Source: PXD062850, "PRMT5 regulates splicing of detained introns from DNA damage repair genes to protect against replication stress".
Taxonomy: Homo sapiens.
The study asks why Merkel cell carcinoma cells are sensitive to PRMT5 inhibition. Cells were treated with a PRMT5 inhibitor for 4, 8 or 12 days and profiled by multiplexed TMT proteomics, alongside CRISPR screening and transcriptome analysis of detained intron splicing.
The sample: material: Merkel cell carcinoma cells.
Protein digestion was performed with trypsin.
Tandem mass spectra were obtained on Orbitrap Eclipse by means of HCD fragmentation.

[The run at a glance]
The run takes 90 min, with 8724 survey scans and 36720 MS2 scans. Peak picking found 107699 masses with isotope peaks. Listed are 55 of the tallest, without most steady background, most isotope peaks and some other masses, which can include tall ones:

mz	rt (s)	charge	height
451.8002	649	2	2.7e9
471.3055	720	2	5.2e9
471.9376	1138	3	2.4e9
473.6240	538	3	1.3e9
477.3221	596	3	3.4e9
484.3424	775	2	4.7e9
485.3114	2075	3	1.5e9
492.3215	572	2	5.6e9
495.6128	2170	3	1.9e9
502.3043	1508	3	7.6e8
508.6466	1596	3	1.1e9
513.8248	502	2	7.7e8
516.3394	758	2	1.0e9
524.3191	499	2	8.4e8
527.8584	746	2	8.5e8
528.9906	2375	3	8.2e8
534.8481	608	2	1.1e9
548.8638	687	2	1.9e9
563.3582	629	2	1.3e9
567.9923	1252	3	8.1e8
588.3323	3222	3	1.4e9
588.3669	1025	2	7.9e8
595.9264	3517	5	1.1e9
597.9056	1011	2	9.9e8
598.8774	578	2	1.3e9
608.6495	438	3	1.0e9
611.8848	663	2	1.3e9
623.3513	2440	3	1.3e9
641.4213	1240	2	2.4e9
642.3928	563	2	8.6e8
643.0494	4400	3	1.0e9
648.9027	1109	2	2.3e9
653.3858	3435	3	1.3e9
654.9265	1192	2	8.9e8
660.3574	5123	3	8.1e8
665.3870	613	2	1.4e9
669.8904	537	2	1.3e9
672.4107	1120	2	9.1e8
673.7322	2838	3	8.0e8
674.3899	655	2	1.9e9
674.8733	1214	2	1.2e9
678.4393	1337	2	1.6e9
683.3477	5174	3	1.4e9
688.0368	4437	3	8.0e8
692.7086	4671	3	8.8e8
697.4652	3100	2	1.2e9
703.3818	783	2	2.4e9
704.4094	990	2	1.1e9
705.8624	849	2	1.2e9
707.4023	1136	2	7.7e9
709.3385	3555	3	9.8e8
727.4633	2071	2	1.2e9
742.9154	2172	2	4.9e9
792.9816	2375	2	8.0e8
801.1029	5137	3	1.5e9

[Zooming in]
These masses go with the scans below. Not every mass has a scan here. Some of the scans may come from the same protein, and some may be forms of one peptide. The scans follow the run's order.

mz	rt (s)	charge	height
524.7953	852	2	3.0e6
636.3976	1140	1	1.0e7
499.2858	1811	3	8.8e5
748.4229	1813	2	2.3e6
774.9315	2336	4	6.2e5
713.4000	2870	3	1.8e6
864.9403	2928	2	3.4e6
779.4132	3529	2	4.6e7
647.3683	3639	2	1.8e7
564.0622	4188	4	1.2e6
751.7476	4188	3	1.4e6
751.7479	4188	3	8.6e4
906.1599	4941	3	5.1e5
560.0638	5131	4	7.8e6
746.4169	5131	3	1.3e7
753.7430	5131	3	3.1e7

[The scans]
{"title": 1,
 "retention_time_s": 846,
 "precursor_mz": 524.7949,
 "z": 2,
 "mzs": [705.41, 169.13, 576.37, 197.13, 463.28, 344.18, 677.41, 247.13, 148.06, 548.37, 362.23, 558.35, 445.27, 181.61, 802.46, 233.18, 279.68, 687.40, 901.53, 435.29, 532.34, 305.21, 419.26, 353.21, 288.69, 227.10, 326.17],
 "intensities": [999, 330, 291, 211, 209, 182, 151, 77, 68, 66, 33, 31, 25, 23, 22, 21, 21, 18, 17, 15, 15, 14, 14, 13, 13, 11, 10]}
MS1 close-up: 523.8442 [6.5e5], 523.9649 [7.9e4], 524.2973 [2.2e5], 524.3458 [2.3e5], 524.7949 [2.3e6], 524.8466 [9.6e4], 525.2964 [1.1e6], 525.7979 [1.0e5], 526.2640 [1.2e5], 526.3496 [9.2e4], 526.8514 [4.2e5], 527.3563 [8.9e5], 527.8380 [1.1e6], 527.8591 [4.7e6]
Peptide call: (+304.21)-GTLEPVE, probability 99%
Protein: Heat shock-related 70 kDa protein 2 (HSPA2, P54652) (or a close relative)
Peak annotations: 148.06 = y1+; 247.13 = y2+; 344.18 = y3+; 362.23 = b1+; 463.28 = b2+; 576.37 = b3+; 705.41 = b4+; 802.46 = b5+; 901.53 = b6+; 326.17 = y3-H2O+; 445.27 = b2-H2O+; 558.35 = b3-H2O+; 687.40 = b4-H2O+; 435.29 = a2+; 548.37 = a3+; 677.41 = a4+; 169.13 = int. PV-CO; 197.13 = int. PV; 227.10 = int. EP; 305.21 = intact tag

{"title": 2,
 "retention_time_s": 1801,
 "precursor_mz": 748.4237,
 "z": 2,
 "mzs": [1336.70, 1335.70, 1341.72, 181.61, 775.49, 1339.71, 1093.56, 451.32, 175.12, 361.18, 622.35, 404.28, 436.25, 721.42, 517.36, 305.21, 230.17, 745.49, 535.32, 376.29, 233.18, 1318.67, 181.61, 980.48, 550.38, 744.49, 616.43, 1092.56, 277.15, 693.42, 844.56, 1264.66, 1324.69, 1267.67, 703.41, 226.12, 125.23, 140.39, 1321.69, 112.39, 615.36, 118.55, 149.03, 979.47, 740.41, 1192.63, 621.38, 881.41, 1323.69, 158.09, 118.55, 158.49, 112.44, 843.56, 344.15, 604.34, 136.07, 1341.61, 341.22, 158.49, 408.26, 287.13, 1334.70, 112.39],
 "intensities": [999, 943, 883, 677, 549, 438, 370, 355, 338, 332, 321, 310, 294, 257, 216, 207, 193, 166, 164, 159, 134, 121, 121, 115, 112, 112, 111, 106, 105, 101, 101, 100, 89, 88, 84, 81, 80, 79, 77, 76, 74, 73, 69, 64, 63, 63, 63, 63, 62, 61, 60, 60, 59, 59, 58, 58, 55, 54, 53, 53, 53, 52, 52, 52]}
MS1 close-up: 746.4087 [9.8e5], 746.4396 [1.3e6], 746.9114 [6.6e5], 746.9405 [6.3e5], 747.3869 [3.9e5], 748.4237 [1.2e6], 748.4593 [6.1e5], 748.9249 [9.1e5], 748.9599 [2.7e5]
Peptide call: (+304.21)-VLVQVYEGER, probability 99%
Protein: Heat shock-related 70 kDa protein 2 (HSPA2, P54652)
Peak annotations: 175.12 = y1+; 361.18 = y3+; 979.47 = y8+; 1092.56 = y9+; 404.28 = b1+; 517.36 = b2+; 616.43 = b3+; 744.49 = b4+; 843.56 = b5+; 158.09 = y1-NH3+; 287.13 = y2-NH3+; 344.15 = y3-NH3+; 376.29 = a1+; 136.07 = imm Y; 305.21 = intact tag

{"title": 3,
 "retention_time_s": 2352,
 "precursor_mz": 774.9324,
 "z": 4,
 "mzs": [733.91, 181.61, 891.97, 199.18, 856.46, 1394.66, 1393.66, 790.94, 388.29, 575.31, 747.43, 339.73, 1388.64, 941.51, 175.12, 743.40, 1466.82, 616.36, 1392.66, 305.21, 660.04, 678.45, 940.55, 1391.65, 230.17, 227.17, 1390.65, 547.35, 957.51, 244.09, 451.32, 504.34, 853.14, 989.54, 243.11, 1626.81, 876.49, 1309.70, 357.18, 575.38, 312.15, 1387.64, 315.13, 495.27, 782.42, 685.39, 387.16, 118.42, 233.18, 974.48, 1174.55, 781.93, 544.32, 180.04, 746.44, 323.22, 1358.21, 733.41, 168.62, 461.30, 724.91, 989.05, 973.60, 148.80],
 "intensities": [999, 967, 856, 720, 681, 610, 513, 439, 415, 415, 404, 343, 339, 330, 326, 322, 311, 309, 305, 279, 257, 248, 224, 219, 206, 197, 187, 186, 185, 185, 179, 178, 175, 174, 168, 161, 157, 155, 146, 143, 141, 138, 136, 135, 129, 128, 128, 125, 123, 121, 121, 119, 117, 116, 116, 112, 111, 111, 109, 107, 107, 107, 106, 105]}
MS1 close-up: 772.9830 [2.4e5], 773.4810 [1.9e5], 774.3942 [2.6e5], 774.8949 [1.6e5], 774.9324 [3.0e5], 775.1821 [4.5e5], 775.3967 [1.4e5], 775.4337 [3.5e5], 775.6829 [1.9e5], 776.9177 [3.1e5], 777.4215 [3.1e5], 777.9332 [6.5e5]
Peptide call: LIGDAAK(+304.21)NQVAMNPTNTIFDAK(+304.21)R, probability 99%
Protein: Heat shock-related 70 kDa protein 2 (HSPA2, P54652)
Peak annotations: 175.12 = y1+; 678.45 = y3+; 339.73 = y3++; 940.55 = y5+; 685.39 = y9++; 1466.82 = y10+; 733.91 = y10++; 790.94 = y11++; 856.46 = y12++; 891.97 = y13++; 941.51 = y14++; 876.49 = y18+++; 957.51 = y21+++; 227.17 = b2+; 973.60 = b7+; 544.32 = b8++; 724.91 = y10-H2O++; 781.93 = y11-H2O++; 782.42 = y11-NH3++; 199.18 = a2+; 243.11 = int. NQ; 244.09 = int. GDA; 315.13 = int. GDAA; 357.18 = int. IGDA; 504.34 = int. AK(+304.21); 547.35 = int. K(+304.21)N; 575.38 = int. AAK(+304.21); 746.44 = int. AK(+304.21)NQ; 305.21 = intact tag

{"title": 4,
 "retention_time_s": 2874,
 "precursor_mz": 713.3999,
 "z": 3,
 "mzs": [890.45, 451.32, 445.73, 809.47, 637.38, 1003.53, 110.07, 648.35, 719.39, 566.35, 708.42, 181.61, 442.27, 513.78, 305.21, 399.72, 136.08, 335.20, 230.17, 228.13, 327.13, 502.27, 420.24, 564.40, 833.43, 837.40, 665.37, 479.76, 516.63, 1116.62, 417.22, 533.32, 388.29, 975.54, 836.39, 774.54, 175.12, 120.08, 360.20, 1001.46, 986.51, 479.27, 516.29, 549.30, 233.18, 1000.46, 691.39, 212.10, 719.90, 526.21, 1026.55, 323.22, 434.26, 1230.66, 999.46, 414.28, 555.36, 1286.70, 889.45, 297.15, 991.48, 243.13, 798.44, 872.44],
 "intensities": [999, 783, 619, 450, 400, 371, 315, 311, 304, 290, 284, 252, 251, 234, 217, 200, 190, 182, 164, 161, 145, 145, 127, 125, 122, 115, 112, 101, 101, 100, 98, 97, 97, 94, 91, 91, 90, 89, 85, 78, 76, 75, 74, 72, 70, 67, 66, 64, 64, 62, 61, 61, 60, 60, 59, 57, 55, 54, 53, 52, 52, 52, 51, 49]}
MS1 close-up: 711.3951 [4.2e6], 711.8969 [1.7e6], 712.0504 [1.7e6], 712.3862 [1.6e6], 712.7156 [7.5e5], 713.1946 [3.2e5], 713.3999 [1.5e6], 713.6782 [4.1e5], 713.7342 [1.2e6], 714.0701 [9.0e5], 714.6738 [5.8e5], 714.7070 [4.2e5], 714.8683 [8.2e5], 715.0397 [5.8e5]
Peptide call: (+304.21)-DIDANGILNVTAADK(+304.21), probability 99%
Protein: Heat shock-related 70 kDa protein 2 (HSPA2, P54652)
Peak annotations: 451.32 = y1+; 566.35 = y2+; 637.38 = y3+; 708.42 = y4+; 809.47 = y5+; 420.24 = b1+; 533.32 = b2+; 648.35 = b3+; 719.39 = b4+; 833.43 = b5+; 890.45 = b6+; 1003.53 = b7+; 1116.62 = b8+; 1230.66 = b9+; 691.39 = y4-NH3+; 872.44 = b6-H2O+; 986.51 = b7-NH3+; 975.54 = a7+; 228.13 = int. LN; 305.21 = intact tag

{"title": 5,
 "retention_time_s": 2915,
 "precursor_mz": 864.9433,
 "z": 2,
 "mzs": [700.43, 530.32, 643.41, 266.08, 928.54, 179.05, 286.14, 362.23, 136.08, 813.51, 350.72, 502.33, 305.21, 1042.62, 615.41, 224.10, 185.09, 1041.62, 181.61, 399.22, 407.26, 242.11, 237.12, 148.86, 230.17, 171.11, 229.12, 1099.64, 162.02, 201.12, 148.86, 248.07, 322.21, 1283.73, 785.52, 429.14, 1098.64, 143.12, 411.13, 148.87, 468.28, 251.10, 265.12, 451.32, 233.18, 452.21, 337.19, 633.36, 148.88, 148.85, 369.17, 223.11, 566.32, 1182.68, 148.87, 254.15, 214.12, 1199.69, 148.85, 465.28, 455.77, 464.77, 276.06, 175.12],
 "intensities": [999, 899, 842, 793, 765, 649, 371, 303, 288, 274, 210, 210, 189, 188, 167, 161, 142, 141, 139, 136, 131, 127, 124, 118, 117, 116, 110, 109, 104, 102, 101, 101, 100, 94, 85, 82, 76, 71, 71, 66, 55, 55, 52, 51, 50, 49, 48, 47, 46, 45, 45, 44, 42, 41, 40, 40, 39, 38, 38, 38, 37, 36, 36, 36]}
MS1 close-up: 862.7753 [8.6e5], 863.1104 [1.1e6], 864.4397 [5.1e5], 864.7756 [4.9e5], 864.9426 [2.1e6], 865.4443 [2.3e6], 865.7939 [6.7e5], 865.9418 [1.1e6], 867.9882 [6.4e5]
Peptide call: (+304.21)-GPAIGIDLGTTYSC(+57.02), probability 99%
Protein: Heat shock-related 70 kDa protein 2 (HSPA2, P54652)
Peak annotations: 179.05 = y1+; 266.08 = y2+; 429.14 = y3+; 362.23 = b1+; 530.32 = b3+; 643.41 = b4+; 700.43 = b5+; 813.51 = b6+; 928.54 = b7+; 1041.62 = b8+; 1098.64 = b9+; 1199.69 = b10+; 248.07 = y2-H2O+; 411.13 = y3-H2O+; 502.33 = a3+; 615.41 = a4+; 785.52 = a6+; 143.12 = int. IG-CO; 171.11 = int. IG; 201.12 = int. ID-CO; 223.11 = int. YS-CO; 229.12 = int. ID; 237.12 = int. TY-CO; 251.10 = int. YS; 265.12 = int. TY; 286.14 = int. GID; 399.22 = int. IGID; 136.08 = imm Y; 305.21 = intact tag

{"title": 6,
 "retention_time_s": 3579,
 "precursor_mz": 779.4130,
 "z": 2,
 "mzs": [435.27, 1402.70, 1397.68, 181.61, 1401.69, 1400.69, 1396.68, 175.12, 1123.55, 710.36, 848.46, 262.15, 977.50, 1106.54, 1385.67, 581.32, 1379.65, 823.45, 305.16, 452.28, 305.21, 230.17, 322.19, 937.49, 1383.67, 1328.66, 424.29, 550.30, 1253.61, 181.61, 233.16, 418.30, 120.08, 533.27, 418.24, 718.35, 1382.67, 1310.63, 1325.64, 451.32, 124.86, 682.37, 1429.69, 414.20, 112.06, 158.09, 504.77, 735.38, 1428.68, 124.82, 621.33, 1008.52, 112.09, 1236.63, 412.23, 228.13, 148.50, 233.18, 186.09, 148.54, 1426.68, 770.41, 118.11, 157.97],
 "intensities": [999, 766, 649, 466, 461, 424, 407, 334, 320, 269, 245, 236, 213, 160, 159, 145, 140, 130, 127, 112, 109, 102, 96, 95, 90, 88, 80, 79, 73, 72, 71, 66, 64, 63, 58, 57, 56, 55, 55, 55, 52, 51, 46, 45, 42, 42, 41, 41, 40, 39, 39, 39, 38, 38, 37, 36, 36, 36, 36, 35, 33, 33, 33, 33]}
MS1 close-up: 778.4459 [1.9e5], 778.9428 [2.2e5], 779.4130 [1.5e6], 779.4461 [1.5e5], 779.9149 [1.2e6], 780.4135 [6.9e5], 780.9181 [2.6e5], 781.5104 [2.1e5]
Peptide call: (+304.21)-FEELNADLFR, probability 99%
Protein: Heat shock-related 70 kDa protein 2 (HSPA2, P54652) (or a close relative)
Peak annotations: 175.12 = y1+; 322.19 = y2+; 435.27 = y3+; 550.30 = y4+; 621.33 = y5+; 735.38 = y6+; 848.46 = y7+; 977.50 = y8+; 1106.54 = y9+; 452.28 = b1+; 581.32 = b2+; 710.36 = b3+; 823.45 = b4+; 937.49 = b5+; 1008.52 = b6+; 1123.55 = b7+; 1236.63 = b8+; 158.09 = y1-NH3+; 305.16 = y2-NH3+; 418.24 = y3-NH3+; 533.27 = y4-NH3+; 718.35 = y6-NH3+; 424.29 = a1+; 682.37 = a3+; 770.41 = p-H2O++; 186.09 = int. NA; 228.13 = int. LN; 414.20 = int. LNAD; 112.09 = imm R-NH3; 120.08 = imm F; 305.21 = intact tag

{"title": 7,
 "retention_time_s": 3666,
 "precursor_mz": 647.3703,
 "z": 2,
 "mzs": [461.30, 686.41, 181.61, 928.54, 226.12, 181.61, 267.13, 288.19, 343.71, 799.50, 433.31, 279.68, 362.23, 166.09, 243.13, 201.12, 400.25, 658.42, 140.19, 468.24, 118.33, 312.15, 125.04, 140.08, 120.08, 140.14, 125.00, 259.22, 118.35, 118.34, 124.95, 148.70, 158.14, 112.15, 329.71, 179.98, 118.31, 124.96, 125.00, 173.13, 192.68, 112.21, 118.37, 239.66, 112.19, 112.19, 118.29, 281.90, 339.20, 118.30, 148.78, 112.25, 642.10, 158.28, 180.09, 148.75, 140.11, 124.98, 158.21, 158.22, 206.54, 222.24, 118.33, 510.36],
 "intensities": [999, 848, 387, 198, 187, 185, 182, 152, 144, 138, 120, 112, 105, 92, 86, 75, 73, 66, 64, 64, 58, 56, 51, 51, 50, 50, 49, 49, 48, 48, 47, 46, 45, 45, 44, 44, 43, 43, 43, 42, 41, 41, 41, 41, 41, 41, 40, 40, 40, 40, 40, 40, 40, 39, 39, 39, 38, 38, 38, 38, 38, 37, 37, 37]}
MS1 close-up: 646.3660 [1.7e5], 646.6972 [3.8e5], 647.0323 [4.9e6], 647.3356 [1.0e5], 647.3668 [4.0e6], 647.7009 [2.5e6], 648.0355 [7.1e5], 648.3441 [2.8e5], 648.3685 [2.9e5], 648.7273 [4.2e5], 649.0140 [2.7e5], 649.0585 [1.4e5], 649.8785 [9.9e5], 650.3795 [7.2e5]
Peptide call: (+304.21)-GVPQIEVTF, probability 99%
Protein: Heat shock-related 70 kDa protein 2 (HSPA2, P54652) (or a close relative)
Peak annotations: 166.09 = y1+; 267.13 = y2+; 362.23 = b1+; 461.30 = b2+; 686.41 = b4+; 799.50 = b5+; 928.54 = b6+; 433.31 = a2+; 658.42 = a4+; 173.13 = int. VT-CO; 201.12 = int. VT; 226.12 = int. PQ; 243.13 = int. IE; 339.20 = int. PQI; 468.24 = int. PQIE; 120.08 = imm F

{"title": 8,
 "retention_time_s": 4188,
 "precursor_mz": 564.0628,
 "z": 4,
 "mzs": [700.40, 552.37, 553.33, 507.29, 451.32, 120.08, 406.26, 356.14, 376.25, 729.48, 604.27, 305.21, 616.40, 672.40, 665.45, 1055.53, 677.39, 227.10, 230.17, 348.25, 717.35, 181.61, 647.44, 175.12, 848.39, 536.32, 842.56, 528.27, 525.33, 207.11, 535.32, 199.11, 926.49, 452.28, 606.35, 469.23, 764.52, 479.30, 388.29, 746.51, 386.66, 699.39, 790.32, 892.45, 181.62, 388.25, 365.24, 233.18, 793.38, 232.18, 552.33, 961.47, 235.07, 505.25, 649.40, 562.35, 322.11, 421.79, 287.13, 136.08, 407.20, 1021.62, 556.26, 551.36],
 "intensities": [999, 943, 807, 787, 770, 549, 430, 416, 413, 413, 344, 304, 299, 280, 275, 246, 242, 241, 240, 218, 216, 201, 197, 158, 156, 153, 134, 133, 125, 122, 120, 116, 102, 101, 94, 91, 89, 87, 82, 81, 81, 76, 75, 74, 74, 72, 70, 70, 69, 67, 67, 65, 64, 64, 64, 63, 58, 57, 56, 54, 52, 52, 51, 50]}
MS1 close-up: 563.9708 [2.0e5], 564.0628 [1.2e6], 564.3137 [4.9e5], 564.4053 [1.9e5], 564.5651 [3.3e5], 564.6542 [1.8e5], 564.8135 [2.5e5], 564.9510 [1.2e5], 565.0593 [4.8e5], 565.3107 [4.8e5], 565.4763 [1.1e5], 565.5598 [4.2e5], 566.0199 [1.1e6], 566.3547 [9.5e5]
Peptide call: (+304.21)-TFFPEEISSM(+15.99)VLTK(+304.21), probability 99%
Protein: Heat shock-related 70 kDa protein 2 (HSPA2, P54652)
Peak annotations: 451.32 = y1+; 552.37 = y2+; 665.45 = y3+; 764.52 = y4+; 406.26 = b1+; 553.33 = b2+; 700.40 = b3+; 926.49 = b5+; 1055.53 = b6+; 647.44 = y3-H2O+; 746.51 = y4-H2O+; 1021.62 = y7-CH4SO+; 535.32 = b2-H2O+; 525.33 = a2+; 672.40 = a3+; 199.11 = int. PE-CO; 227.10 = int. PE; 235.07 = int. SM(+15.99); 322.11 = int. SSM(+15.99); 356.14 = int. PEE; 469.23 = int. PEEI; 556.26 = int. PEEIS; 120.08 = imm F; 305.21 = intact tag

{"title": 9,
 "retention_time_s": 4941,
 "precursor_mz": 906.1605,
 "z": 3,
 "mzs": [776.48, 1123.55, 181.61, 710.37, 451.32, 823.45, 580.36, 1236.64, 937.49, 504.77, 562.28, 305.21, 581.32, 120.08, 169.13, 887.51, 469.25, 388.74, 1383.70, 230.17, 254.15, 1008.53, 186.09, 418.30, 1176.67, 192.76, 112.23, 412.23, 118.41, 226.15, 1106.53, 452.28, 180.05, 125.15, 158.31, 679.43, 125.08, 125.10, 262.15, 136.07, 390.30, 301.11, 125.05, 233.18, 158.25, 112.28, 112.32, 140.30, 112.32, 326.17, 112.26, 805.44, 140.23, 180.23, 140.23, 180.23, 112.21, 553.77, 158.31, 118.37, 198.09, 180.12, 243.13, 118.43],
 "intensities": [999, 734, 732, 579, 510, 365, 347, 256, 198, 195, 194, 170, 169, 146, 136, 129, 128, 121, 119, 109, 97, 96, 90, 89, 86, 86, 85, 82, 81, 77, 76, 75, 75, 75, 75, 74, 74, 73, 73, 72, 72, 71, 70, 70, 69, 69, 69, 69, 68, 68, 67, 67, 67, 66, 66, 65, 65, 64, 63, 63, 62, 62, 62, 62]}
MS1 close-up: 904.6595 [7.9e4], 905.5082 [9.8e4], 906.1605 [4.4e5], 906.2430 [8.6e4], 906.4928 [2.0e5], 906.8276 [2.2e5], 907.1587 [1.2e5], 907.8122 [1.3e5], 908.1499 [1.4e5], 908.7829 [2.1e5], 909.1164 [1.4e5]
Peptide call: (+304.21)-FEELNADLFRGTLEPVEK(+304.21) picked at isotope +1, probability 90%
Protein: Heat shock-related 70 kDa protein 2 (HSPA2, P54652)
Peak annotations: 451.32 = y1+; 580.36 = y2+; 679.43 = y3+; 776.48 = y4+; 388.74 = y4++; 1176.67 = y8+; 452.28 = b1+; 581.32 = b2+; 710.37 = b3+; 823.45 = b4+; 937.49 = b5+; 1008.53 = b6+; 1123.55 = b7+; 1236.64 = b8+; 1383.70 = b9+; 887.51 = y5-H2O+; 805.44 = b4-H2O+; 1106.53 = b7-NH3+; 186.09 = int. NA; 243.13 = int. EL; 301.11 = int. NAD; 326.17 = int. EPV; 120.08 = imm F; 305.21 = intact tag

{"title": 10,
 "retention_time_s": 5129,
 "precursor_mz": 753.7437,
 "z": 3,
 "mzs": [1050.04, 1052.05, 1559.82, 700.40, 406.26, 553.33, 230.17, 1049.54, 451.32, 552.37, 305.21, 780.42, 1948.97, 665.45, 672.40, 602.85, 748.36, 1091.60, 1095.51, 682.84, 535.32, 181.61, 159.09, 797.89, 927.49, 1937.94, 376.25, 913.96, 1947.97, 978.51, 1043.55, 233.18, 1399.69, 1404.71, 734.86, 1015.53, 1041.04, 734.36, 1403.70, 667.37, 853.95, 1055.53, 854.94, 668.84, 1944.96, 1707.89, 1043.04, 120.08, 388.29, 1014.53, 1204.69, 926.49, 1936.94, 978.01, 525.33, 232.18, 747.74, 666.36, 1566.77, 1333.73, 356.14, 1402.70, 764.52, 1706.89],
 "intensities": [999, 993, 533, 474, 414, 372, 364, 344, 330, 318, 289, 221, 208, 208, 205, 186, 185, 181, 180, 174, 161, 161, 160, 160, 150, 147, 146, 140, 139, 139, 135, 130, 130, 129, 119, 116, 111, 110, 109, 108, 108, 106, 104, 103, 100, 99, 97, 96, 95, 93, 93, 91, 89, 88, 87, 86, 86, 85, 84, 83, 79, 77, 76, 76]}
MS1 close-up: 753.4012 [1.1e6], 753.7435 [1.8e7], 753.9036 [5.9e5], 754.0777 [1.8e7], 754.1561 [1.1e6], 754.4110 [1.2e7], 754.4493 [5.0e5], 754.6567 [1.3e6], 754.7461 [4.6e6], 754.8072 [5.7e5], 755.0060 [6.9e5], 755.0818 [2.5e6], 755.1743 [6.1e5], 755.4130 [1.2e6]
Peptide call: unidentified

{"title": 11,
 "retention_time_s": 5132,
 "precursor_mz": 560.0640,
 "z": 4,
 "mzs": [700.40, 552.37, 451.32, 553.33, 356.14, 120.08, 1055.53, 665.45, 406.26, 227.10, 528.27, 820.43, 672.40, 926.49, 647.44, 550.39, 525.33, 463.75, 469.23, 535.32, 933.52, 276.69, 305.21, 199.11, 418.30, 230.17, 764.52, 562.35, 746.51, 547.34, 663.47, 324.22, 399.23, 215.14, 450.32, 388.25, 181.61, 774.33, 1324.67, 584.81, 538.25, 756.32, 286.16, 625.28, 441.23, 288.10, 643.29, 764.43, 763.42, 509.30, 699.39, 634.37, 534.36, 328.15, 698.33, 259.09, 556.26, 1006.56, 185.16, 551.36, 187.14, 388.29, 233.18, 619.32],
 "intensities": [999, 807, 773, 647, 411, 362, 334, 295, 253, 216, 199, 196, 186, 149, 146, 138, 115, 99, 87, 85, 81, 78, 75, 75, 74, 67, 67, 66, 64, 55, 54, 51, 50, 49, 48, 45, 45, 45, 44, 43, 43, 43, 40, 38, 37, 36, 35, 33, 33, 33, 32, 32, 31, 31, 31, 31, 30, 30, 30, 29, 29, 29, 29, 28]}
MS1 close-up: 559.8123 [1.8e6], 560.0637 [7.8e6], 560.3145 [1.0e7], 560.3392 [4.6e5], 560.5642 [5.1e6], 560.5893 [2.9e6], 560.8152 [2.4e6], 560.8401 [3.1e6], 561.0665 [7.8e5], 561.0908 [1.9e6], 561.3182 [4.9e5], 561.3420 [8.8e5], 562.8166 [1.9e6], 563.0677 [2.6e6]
Compared with scan 8, this peptide measures about 16.00 Da lighter. Recurring here: scan 8's b2+, b3+, b5+, b6+, y1+, y2+, y3+ and y4+.
Peptide call: (+304.21)-TFFPEEISSMVLTK(+304.21), probability 99%
Protein: Heat shock-related 70 kDa protein 2 (HSPA2, P54652)
Peak annotations: 451.32 = y1+; 552.37 = y2+; 276.69 = y2++; 665.45 = y3+; 764.52 = y4+; 535.32 = y7++; 406.26 = b1+; 553.33 = b2+; 700.40 = b3+; 926.49 = b5+; 1055.53 = b6+; 534.36 = y2-H2O+; 647.44 = y3-H2O+; 324.22 = y3-H2O++; 746.51 = y4-H2O+; 1324.67 = b9-H2O+; 525.33 = a2+; 672.40 = a3+; 187.14 = int. LT-CO; 199.11 = int. PE-CO; 215.14 = int. LT; 227.10 = int. PE; 259.09 = int. EE; 356.14 = int. PEE; 469.23 = int. PEEI; 556.26 = int. PEEIS; 643.29 = int. PEEISS; 120.08 = imm F; 305.21 = intact tag

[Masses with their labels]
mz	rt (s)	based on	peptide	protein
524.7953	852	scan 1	(+304.21)-GTLEPVE	HSPA2 (or a close relative)
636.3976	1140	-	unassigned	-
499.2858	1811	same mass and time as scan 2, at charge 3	(+304.21)-VLVQVYEGER	HSPA2
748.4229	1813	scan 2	(+304.21)-VLVQVYEGER	HSPA2
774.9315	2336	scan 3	LIGDAAK(+304.21)NQVAMNPTNTIFDAK(+304.21)R	HSPA2
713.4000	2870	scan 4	(+304.21)-DIDANGILNVTAADK(+304.21)	HSPA2
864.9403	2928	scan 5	(+304.21)-GPAIGIDLGTTYSC(+57.02)	HSPA2
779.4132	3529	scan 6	(+304.21)-FEELNADLFR	HSPA2 (or a close relative)
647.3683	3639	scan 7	(+304.21)-GVPQIEVTF	HSPA2 (or a close relative)
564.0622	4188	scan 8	(+304.21)-TFFPEEISSM(+15.99)VLTK(+304.21)	HSPA2
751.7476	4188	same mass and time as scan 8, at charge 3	(+304.21)-TFFPEEISSM(+15.99)VLTK(+304.21)	HSPA2
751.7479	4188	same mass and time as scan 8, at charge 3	(+304.21)-TFFPEEISSM(+15.99)VLTK(+304.21)	HSPA2
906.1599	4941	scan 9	(+304.21)-FEELNADLFRGTLEPVEK(+304.21) picked at isotope +1	HSPA2
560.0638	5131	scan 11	(+304.21)-TFFPEEISSMVLTK(+304.21)	HSPA2
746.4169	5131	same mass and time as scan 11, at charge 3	(+304.21)-TFFPEEISSMVLTK(+304.21)	HSPA2
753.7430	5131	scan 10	unassigned	-

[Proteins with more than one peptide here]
- Scans 1, 2, 3, 4, 5, 6, 7, 8, 9 and 11: 9 peptides of Heat shock-related 70 kDa protein 2 (HSPA2, P54652). These scans cover residues 5-18, 51-73, 114-127, 305-322, 441-450 and 473-496 of its 639 residues. 3 of the peptides could also come from a close relative.